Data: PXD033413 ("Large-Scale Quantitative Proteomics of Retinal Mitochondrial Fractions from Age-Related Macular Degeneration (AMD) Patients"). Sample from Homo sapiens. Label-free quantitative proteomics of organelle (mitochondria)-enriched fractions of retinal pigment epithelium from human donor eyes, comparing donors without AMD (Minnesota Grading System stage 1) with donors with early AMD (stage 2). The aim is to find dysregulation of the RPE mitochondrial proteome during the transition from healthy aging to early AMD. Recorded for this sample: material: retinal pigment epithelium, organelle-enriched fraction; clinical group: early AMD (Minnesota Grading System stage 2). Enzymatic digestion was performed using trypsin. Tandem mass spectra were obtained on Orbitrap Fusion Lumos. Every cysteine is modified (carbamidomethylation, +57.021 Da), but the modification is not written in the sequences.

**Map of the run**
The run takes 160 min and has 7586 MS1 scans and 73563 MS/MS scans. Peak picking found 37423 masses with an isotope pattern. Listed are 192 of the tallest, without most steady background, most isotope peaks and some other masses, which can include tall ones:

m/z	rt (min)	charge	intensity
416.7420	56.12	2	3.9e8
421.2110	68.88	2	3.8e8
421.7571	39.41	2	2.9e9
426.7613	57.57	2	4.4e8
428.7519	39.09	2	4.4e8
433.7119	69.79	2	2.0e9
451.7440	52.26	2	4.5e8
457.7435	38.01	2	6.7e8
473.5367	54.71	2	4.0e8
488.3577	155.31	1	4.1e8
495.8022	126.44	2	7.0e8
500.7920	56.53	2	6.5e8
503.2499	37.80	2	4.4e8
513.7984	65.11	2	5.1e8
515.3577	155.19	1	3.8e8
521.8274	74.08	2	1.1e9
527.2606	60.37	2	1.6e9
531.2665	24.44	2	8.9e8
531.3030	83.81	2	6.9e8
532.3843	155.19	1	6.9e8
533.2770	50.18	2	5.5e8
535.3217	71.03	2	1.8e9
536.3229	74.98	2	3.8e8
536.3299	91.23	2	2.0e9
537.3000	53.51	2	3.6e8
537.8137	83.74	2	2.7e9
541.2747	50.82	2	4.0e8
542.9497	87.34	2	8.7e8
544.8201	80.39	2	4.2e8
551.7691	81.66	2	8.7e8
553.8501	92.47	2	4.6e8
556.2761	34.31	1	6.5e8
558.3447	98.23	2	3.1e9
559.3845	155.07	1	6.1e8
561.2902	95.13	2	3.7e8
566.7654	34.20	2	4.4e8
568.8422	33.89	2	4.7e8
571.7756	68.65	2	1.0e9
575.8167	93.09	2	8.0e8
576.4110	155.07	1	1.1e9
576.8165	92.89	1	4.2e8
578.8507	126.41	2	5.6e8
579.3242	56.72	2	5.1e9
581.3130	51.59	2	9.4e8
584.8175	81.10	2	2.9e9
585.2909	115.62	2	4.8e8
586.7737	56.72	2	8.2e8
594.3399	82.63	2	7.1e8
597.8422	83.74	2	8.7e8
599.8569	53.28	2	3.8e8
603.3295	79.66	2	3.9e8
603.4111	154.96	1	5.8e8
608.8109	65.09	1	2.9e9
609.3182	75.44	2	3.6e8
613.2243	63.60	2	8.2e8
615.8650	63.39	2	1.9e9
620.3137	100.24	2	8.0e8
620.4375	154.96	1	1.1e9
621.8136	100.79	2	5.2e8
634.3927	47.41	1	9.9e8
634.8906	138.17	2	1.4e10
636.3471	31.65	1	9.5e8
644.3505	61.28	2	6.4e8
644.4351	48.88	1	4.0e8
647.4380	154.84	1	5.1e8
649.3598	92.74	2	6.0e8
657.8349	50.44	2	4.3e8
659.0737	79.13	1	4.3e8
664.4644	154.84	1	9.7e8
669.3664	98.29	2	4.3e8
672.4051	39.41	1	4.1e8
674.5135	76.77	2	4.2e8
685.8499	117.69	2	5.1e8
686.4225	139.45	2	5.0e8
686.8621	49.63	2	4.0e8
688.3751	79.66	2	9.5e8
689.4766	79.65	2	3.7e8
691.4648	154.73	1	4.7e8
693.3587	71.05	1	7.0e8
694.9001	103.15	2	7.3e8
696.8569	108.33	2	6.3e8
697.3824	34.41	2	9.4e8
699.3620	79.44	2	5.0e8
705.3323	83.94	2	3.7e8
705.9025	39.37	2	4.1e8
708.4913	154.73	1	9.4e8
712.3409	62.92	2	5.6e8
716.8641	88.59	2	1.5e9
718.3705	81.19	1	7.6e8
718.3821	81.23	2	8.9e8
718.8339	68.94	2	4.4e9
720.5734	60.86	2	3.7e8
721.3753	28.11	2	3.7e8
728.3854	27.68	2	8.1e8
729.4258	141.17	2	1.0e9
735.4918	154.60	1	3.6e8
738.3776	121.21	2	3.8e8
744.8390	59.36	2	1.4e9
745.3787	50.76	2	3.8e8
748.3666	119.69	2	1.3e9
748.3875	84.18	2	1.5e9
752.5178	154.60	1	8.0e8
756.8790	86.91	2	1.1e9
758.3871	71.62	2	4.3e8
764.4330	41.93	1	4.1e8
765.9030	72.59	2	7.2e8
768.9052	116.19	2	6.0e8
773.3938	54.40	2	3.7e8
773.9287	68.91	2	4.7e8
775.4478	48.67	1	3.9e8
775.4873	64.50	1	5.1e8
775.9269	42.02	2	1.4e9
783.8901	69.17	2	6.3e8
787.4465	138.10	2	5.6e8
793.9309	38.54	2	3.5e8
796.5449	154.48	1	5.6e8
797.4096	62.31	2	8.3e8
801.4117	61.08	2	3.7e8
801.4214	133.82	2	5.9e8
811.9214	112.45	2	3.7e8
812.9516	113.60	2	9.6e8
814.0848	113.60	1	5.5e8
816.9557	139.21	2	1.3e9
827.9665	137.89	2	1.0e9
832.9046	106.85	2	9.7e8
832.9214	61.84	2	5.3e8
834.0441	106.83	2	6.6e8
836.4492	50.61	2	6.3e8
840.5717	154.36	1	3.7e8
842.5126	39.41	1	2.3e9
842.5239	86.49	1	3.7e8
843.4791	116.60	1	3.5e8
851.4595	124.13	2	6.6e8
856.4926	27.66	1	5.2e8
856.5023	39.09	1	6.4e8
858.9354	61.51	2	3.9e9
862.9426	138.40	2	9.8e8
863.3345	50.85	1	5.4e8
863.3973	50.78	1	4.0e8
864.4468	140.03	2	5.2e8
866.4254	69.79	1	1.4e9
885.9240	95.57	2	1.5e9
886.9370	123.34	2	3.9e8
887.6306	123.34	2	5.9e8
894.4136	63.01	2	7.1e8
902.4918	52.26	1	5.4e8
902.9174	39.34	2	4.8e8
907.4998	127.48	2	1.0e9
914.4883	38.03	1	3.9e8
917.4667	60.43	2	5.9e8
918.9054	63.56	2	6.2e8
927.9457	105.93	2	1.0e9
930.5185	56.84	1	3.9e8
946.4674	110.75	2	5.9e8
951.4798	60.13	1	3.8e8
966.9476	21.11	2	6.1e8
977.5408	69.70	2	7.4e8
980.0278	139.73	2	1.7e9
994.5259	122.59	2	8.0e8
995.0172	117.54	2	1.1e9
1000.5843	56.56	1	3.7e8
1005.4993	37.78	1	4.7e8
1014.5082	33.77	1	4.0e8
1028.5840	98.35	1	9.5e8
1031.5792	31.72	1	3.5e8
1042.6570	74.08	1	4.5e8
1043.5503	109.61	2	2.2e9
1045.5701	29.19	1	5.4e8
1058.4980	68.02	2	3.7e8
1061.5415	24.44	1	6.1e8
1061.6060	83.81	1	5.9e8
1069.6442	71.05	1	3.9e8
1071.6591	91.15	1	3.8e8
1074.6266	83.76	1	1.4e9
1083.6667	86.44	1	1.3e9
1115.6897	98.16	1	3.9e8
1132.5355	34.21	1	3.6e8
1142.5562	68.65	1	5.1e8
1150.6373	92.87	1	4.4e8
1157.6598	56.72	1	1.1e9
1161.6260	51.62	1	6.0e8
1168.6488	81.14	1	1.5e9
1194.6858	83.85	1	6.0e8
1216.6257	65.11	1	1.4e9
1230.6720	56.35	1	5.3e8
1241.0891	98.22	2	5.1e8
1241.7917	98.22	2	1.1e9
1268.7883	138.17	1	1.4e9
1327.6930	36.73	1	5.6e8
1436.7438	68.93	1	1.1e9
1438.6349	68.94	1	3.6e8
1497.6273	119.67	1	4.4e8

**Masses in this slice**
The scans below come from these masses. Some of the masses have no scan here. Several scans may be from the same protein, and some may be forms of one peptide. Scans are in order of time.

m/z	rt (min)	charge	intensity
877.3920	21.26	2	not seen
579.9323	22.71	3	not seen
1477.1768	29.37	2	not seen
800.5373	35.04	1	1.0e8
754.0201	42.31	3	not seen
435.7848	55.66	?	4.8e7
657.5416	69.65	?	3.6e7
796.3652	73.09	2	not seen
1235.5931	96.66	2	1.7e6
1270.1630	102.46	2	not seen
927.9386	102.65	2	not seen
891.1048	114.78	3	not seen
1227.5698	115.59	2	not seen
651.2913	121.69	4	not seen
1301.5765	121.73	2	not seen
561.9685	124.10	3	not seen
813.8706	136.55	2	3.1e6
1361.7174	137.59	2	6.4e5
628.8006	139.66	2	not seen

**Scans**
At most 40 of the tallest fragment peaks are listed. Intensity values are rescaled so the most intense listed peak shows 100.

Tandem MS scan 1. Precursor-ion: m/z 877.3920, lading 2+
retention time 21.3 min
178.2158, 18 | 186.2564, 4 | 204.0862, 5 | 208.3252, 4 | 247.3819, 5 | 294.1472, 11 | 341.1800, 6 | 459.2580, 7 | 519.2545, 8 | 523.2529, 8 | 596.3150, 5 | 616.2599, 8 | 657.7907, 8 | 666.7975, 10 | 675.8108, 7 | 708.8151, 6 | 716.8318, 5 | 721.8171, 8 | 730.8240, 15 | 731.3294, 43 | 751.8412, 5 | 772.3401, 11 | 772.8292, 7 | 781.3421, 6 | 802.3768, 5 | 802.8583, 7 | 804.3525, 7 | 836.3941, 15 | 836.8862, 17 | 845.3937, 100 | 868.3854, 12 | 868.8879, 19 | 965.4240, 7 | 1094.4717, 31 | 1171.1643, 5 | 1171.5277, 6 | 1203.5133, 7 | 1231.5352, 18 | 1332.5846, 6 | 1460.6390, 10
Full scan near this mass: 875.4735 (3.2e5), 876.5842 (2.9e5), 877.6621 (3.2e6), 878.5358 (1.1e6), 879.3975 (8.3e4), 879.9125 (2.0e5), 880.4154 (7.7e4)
Putative peptide: SSTSRPDAYEHTQM(ox)K
ID confidence: 99%
Source protein: B-cell receptor-associated protein 29 (BCAP29, Q9UHQ4)
Fragment assignments:
294.1472	y2
523.2529	y4
519.2545	b5
731.3294	b7
802.3768	b8
965.4240	b9
1094.4717	b10
1231.5352	b11
616.2599	b11++
1332.5846	b12
666.7975	b12++
1460.6390	b13
730.8240	b13++
804.3525	b14++
459.2580	y4-CH4SO
596.3150	y5-CH4SO
772.3401	y6-NH3
781.3421	y13-H2O++
657.7907	b12-H2O++
721.8171	b13-H2O++
845.3937	parent-CH4SO++
868.3854	parent-H2O++
868.8879	parent-NH3++

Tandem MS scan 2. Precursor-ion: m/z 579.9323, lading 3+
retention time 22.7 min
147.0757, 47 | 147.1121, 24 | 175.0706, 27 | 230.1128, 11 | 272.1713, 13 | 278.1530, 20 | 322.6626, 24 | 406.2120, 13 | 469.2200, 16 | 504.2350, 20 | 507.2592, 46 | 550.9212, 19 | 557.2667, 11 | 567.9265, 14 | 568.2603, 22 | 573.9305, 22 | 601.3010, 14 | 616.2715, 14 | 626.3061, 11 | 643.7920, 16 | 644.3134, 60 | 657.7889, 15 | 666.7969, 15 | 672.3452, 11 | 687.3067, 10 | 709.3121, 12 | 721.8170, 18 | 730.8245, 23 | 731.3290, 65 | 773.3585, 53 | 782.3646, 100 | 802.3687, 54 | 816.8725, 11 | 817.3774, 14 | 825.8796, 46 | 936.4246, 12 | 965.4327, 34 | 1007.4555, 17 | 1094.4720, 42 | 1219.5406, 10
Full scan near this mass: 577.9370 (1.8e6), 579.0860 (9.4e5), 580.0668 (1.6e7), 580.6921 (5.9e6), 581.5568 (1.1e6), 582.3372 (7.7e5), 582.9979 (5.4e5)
Relative to scan 1, this peptide measures about 15.99 Da lighter. Shared peaks include that scan's b7, b8, b9, b10, b11++, b12++ and b13++. Moved by the same mass: that scan's y2 to 278.1530, y4 to 507.2592.
Putative peptide: SSTSRPDAYEHTQMK
ID confidence: 99%
Source protein: B-cell receptor-associated protein 29 (BCAP29, Q9UHQ4)
Fragment assignments:
147.1121	y1
278.1530	y2
406.2120	y3
507.2592	y4
644.3134	y5
322.6626	y5++
773.3585	y6
936.4246	y7
1007.4555	y8
504.2350	y8++
1219.5406	y10
782.3646	y13++
825.8796	y14++
550.9212	y14+++
175.0706	b2
731.3290	b7
802.3687	b8
965.4327	b9
1094.4720	b10
616.2715	b11++
666.7969	b12++
730.8245	b13++
626.3061	y5-H2O
816.8725	y14-H2O++
657.7889	b12-H2O++
721.8170	b13-H2O++
147.0757	a2
573.9305	parent-H2O+++
230.1128	internal-TQ
817.3774	y14-H2O++ iso1

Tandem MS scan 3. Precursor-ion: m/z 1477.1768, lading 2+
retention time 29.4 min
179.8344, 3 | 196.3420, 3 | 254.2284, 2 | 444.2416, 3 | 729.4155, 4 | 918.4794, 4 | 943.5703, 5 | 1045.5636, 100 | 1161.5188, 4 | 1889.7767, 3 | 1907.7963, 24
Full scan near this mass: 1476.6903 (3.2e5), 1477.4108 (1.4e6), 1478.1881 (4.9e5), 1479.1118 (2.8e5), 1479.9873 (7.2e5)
Putative peptide: unidentified

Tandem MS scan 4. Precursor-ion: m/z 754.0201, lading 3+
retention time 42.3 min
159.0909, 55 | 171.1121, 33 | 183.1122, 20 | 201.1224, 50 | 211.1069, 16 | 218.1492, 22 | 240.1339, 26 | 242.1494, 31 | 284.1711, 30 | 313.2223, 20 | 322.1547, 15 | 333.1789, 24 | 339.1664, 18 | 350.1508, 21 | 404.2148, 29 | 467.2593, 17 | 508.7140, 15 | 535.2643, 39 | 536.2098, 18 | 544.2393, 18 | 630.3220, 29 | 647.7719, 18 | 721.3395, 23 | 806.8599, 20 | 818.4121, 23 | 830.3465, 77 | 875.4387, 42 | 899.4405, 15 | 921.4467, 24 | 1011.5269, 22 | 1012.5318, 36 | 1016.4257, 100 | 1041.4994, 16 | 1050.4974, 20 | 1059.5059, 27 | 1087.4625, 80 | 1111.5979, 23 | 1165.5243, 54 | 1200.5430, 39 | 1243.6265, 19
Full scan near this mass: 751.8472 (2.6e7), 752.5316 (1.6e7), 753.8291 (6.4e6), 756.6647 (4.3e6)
Putative peptide: unassigned

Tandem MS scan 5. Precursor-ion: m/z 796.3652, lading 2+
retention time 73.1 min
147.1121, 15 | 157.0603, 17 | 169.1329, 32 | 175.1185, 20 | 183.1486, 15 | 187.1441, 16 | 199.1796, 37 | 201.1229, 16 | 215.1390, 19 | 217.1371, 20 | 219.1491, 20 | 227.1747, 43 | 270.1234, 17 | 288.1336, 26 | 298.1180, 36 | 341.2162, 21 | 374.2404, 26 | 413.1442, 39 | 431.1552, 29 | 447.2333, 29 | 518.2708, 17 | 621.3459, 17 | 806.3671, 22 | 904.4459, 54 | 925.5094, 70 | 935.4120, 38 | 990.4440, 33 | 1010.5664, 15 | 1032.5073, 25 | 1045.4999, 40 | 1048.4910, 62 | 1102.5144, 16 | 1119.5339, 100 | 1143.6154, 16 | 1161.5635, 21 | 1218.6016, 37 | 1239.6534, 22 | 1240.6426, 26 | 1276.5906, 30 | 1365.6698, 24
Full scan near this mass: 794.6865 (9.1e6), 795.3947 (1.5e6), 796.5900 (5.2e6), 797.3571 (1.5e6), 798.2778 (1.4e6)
Putative peptide: EWDILETEEHYK
ID confidence: 99%
Source protein: Major facilitator superfamily domain-containing protein 8 (MFSD8, Q8NHS3)
Fragment assignments:
147.1121	y1
447.2333	y3
806.3671	y6
935.4120	y7
1048.4910	y8
1161.5635	y9
1276.5906	y10
431.1552	b3
298.1180	b2-H2O
413.1442	b3-H2O
288.1336	a2
Probably co-isolated: ILFVSQGSEIASQGR/2 at m/z 796.42, with y1 175.1185, b2 227.1747, b3 374.2404, y9 904.4459, y10 1032.5073, y11 1119.5339, y12 1218.6016, y13 1365.6698

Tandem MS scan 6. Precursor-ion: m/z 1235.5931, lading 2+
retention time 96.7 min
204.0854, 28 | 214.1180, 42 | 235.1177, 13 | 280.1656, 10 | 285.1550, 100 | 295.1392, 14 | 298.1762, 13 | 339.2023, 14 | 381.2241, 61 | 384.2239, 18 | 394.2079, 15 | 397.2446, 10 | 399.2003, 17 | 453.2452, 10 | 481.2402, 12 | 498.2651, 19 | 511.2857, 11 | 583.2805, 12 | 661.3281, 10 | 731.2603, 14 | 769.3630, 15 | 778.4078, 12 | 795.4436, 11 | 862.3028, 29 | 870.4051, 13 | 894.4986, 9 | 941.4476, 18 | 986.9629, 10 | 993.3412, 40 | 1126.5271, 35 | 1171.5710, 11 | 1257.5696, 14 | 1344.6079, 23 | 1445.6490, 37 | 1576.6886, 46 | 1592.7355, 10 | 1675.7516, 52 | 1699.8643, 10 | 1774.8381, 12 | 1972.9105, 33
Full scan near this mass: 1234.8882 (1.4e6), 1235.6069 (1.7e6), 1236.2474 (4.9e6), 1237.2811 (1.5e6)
Putative peptide: VNAVNPTVVMTSMGQATWSDPHK
ID confidence: 99%
Source protein: L-xylulose reductase (DCXR, Q7Z4W1)
Fragment assignments:
381.2241	y3
583.2805	y5
769.3630	y6
870.4051	y7
941.4476	y8
1126.5271	y10
1257.5696	y11
1344.6079	y12
1445.6490	y13
1576.6886	y14
1675.7516	y15
1774.8381	y16
1972.9105	y18
986.9629	y18++
214.1180	b2
285.1550	b3
384.2239	b4
498.2651	b5
795.4436	b8
894.4986	b9
481.2402	b5-NH3
778.4078	b8-NH3
235.1177	internal-PH
280.1656	internal-PTV-H2O
298.1762	internal-PTV
397.2446	internal-PTVV
399.2003	internal-NAVN

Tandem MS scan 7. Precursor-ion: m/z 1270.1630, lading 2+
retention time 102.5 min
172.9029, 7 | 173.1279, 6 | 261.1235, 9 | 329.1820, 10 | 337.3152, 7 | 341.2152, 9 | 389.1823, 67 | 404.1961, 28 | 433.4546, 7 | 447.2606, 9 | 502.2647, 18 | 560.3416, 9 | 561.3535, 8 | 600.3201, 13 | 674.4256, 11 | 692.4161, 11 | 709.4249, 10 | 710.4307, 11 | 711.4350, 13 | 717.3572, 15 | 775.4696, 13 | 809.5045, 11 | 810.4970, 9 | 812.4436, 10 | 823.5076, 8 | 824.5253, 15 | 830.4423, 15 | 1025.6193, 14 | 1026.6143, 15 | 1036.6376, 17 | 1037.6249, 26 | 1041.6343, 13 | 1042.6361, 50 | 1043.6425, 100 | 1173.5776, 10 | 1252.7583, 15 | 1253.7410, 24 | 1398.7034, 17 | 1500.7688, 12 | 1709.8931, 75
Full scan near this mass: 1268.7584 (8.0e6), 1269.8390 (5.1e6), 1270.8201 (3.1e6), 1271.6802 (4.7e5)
Putative peptide: SIQPYQIPITGPAAVTSQSPVPCK
ID confidence: 90%
Source protein: Regulator of MON1-CCZ1 complex (RMC1, Q96DM3)
Fragment assignments:
404.1961	y3
600.3201	y5
1398.7034	y14
1709.8931	y17
329.1820	b3
717.3572	b6
830.4423	b7
173.1279	a2
389.1823	internal-QPY
502.2647	internal-IQPY

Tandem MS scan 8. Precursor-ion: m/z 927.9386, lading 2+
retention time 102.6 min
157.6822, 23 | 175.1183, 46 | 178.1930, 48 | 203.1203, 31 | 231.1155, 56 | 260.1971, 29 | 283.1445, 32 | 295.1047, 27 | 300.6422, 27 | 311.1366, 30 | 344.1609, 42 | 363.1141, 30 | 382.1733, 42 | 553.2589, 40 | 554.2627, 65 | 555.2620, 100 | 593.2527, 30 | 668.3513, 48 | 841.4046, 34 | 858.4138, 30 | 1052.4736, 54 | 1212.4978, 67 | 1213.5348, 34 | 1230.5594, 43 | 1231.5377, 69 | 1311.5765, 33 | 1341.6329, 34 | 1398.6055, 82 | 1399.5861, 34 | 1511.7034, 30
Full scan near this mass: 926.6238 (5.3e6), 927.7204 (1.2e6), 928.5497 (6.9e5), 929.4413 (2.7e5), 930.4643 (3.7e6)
Putative peptide: MVILSVCSQMLSESDR
ID confidence: 99%
Source protein: Regulator of MON1-CCZ1 complex (RMC1, Q96DM3)
Fragment assignments:
175.1183	y1
593.2527	y5
1052.4736	y9
1212.4978	y10
1311.5765	y11
1398.6055	y12
1511.7034	y13
231.1155	b2
203.1203	a2

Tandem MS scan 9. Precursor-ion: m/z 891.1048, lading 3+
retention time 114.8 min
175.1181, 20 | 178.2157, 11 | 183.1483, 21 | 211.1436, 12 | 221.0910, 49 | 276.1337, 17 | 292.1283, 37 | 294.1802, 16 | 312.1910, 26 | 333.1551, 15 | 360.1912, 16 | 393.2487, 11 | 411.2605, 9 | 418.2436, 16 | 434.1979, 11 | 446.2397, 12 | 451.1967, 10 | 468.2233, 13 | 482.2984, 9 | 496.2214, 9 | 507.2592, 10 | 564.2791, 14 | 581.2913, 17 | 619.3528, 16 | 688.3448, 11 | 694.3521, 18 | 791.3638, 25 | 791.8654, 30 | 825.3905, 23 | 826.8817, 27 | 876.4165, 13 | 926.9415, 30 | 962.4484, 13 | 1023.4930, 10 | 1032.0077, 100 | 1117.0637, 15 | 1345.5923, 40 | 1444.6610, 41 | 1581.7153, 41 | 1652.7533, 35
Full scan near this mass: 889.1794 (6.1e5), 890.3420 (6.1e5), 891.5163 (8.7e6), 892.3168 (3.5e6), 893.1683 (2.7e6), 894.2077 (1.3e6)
Putative peptide: YGAFGLPITVAHVD(-h2o)GQTHMLFGSDR
ID confidence: 60%
Alternatives: YGAFGLPITVAHVDGQT(-h2o)HMLFGSDR, 25%; another sequence or form, 15%
The site of the modification is ambiguous.
Source protein: Glutathione S-transferase kappa 1 (GSTK1, Q9Y2Q3)
Fragment assignments (best match):
175.1181	y1
434.1979	y4
694.3521	y6
825.3905	y7
962.4484	y8
1345.5923	y12
1444.6610	y13
1581.7153	y14
791.3638	y14++
1652.7533	y15
826.8817	y15++
876.4165	y16++
926.9415	y17++
1032.0077	y19++
1117.0637	y21++
221.0910	b2
292.1283	b3
496.2214	b5
1023.4930	y19-NH3++
688.3448	b7-H2O
468.2233	a5
183.1483	internal-LP-CO
211.1436	internal-LP
276.1337	internal-GAF
294.1802	internal-PIT-H2O
312.1910	internal-PIT
333.1551	internal-GAFG
411.2605	internal-PITV
482.2984	internal-PITVA
619.3528	internal-PITVAH
791.8654	y14++ iso1

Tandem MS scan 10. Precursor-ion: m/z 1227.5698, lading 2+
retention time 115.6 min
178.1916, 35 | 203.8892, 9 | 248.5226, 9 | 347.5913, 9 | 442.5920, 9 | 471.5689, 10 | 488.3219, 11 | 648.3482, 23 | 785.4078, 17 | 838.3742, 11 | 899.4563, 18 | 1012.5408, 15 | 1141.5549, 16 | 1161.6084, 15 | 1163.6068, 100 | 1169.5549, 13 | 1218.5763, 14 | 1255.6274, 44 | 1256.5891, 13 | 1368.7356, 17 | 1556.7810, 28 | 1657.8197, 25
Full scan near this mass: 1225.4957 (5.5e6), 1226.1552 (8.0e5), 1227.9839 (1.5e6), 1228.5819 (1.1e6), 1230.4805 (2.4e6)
Putative peptide: LSSCDSFTSTINELNHCLSLR
ID confidence: 90%
Source protein: Bifunctional glutamate/proline--tRNA ligase (EPRS1, P07814)
Fragment assignments:
488.3219	y4
648.3482	y5
785.4078	y6
899.4563	y7
1012.5408	y8
1255.6274	y10
1556.7810	y13
1657.8197	y14
1218.5763	parent-H2O++

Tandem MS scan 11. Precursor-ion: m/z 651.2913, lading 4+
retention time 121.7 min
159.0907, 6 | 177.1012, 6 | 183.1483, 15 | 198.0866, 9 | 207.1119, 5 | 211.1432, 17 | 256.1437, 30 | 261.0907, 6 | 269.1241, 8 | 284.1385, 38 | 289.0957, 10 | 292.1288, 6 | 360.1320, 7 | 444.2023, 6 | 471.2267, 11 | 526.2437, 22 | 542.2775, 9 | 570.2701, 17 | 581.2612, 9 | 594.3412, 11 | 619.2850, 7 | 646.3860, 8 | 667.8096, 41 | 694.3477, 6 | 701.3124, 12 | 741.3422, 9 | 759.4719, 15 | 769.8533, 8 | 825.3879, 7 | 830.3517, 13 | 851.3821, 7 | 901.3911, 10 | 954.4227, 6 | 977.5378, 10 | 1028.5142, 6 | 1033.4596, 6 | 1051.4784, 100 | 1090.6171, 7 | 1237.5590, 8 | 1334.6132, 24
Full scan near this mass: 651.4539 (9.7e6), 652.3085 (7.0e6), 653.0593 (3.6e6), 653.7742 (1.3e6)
Putative peptide: AGCAPLMEAYGFPWPEMLHCHK
ID confidence: 99%
Source protein: Secreted frizzled-related protein 5 (SFRP5, Q5T4F7)
Fragment assignments:
444.2023	y3
581.2612	y4
694.3477	y5
825.3879	y6
954.4227	y7
1051.4784	y8
526.2437	y8++
1237.5590	y9
619.2850	y9++
1334.6132	y10
667.8096	y10++
741.3422	y11++
769.8533	y12++
851.3821	y13++
289.0957	b3
360.1320	b4
570.2701	b6
701.3124	b7
830.3517	b8
901.3911	b9
1033.4596	y8-H2O
542.2775	a6
183.1483	internal-PL-CO
211.1432	internal-PL
256.1437	internal-PW-CO
261.0907	internal-ME
284.1385	internal-PW
292.1288	internal-AYG
471.2267	internal-PLME
159.0907	immonium W

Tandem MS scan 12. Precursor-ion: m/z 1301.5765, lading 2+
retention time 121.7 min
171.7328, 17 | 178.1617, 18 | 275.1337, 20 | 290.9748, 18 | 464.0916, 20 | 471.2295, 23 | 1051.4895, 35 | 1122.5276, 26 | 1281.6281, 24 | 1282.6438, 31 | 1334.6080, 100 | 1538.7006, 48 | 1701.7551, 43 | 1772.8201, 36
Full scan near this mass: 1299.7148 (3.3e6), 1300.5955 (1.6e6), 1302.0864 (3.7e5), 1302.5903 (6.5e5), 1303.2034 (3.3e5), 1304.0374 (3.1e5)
Putative peptide: AGCAPLMEAYGFPWPEMLHCHK
ID confidence: 60%
Alternatives: another sequence or form, 40%
Source protein: Secreted frizzled-related protein 5 (SFRP5, Q5T4F7), if the peptide is right
Fragment assignments:
1051.4895	y8
1334.6080	y10
1538.7006	y12
1701.7551	y13
1772.8201	y14
471.2295	internal-PLME

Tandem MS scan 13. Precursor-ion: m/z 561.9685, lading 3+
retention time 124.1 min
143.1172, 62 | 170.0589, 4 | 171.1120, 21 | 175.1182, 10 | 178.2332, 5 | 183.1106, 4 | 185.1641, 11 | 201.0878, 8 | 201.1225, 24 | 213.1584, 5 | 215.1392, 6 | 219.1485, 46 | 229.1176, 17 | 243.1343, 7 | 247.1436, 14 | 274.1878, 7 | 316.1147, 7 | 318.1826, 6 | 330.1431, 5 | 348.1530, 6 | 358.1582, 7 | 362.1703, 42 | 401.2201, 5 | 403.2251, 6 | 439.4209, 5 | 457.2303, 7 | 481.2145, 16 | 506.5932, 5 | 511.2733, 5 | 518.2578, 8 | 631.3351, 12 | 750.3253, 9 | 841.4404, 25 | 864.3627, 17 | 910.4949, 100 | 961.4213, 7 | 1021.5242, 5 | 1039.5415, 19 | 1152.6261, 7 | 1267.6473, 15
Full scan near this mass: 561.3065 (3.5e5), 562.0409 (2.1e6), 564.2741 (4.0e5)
Putative peptide: AVFVDLEPT(-h2o)VIDEVR
ID confidence: 85%
Alternatives: another sequence or form, 15%
Source protein: Tubulin alpha-1A chain (TUBA1A, Q71U36) (or a close relative)
Fragment assignments:
175.1182	y1
274.1878	y2
403.2251	y3
518.2578	y4
631.3351	y5
910.4949	y8
1039.5415	y9
1152.6261	y10
1267.6473	y11
171.1120	b2
318.1826	b3
1021.5242	y9-H2O
511.2733	y9-H2O++
143.1172	a2
183.1106	internal-T(-h2o)V
185.1641	internal-VI-CO
201.1225	internal-DL-CO
213.1584	internal-VI
215.1392	internal-LE-CO
219.1485	internal-VF-CO
229.1176	internal-DL
243.1343	internal-LE
247.1436	internal-VF
358.1582	internal-DLE
362.1703	internal-FVD
457.2303	internal-VDLE

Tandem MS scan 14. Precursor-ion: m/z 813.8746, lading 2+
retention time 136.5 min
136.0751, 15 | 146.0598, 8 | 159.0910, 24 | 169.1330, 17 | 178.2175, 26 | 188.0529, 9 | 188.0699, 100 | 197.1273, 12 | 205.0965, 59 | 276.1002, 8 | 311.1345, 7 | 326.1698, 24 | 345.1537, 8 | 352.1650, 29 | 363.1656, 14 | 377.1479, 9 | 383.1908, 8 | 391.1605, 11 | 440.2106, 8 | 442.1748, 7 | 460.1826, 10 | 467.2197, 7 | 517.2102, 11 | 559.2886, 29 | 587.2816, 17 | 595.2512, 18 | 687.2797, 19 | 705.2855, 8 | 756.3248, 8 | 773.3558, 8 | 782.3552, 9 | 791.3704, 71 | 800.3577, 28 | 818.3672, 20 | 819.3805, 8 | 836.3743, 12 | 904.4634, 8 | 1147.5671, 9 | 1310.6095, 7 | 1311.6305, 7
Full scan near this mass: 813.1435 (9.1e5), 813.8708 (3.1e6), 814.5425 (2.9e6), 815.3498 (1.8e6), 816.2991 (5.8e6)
Putative peptide: SGMTTGSTLPVEGGFW
ID confidence: 90%
Source protein: L-xylulose reductase (DCXR, Q7Z4W1)
Fragment assignments:
205.0965	y1
352.1650	y2
595.2512	y5
791.3704	y7
276.1002	b3
377.1479	b4
836.3743	b9
773.3558	y7-H2O
460.1826	b5-H2O
517.2102	b6-H2O
705.2855	b8-H2O
818.3672	b9-H2O
169.1330	internal-PV-CO
197.1273	internal-PV
326.1698	internal-PVE
383.1908	internal-PVEG
391.1605	internal-GMTT
440.2106	internal-PVEGG
587.2816	internal-PVEGGF
159.0910	immonium W

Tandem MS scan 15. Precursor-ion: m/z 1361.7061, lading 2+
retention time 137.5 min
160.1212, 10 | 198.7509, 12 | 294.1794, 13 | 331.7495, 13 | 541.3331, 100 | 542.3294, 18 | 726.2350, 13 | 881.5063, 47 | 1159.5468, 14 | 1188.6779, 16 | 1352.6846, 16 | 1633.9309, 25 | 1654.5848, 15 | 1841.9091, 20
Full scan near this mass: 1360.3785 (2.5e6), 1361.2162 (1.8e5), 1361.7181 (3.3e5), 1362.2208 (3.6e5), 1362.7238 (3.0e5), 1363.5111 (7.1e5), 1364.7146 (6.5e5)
Putative peptide: FPLDNDLCIAVQFGHLPATAPPVTK with an M+1 precursor
ID confidence: 60%
Alternatives: another sequence or form, 40%
Source protein: Secreted frizzled-related protein 5 (SFRP5, Q5T4F7), if the peptide is right
Fragment assignments:
541.3331	y5
881.5063	y9
1188.6779	y12
1633.9309	y16
1159.5468	b10
1352.6846	parent-NH3++
294.1794	internal-PPV

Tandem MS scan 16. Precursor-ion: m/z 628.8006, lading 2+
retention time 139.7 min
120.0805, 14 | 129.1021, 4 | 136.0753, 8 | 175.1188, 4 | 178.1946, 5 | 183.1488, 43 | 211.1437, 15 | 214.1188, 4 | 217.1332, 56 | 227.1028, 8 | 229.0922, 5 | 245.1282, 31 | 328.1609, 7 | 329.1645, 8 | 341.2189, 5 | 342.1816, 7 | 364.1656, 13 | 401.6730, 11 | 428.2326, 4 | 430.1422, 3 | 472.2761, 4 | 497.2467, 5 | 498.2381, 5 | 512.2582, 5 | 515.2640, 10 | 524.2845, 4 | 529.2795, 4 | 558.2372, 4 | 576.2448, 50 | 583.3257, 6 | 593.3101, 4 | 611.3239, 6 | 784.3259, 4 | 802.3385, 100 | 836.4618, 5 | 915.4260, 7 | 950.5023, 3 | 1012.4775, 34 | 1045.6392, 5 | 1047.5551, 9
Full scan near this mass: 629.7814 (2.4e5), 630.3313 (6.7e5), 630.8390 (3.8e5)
Putative peptide: PFPIPEPDGCK
ID confidence: 99%
Source protein: NPC intracellular cholesterol transporter 2 (NPC2, P61916)
Fragment assignments:
364.1656	y3
576.2448	y5
802.3385	y7
401.6730	y7++
915.4260	y8
1012.4775	y9
245.1282	b2
342.1816	b3
129.1021	y1-H2O
558.2372	y5-H2O
784.3259	y7-H2O
217.1332	a2
183.1488	internal-PI-CO
211.1437	internal-PI
227.1028	internal-PE
430.1422	internal-PDGC
120.0805	immonium F

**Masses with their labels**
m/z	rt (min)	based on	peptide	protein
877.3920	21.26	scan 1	SSTSRPDAYEHTQM(ox)K	BCAP29
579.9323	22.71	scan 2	SSTSRPDAYEHTQMK	BCAP29
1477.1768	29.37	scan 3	no label	-
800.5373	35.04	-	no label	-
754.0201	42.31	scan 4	no label	-
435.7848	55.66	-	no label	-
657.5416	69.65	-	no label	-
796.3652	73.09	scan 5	EWDILETEEHYK	MFSD8
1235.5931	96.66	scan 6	VNAVNPTVVMTSMGQATWSDPHK	DCXR
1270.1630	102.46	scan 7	SIQPYQIPITGPAAVTSQSPVPCK	RMC1
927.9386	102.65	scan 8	MVILSVCSQMLSESDR	RMC1
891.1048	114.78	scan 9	YGAFGLPITVAHVD(-h2o)GQTHMLFGSDR (site uncertain)	GSTK1
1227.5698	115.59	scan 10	LSSCDSFTSTINELNHCLSLR	EPRS1
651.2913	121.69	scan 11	AGCAPLMEAYGFPWPEMLHCHK	SFRP5
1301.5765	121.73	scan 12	AGCAPLMEAYGFPWPEMLHCHK (uncertain)	SFRP5, if the peptide is right
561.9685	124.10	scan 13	AVFVDLEPT(-h2o)VIDEVR	TUBA1A (or a close relative)
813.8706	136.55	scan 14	SGMTTGSTLPVEGGFW	DCXR
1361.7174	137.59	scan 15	FPLDNDLCIAVQFGHLPATAPPVTK with an M+1 precursor (uncertain)	SFRP5, if the peptide is right
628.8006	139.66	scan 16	PFPIPEPDGCK	NPC2

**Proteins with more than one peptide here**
- Scans 6 and 14: 2 peptides of L-xylulose reductase (DCXR, Q7Z4W1). These scans cover residues 174-196 and 227-242 of its 244 residues.
- Scans 7 and 8: 2 peptides of Regulator of MON1-CCZ1 complex (RMC1, Q96DM3). These scans cover residues 311-334 and 388-403 of its 657 residues.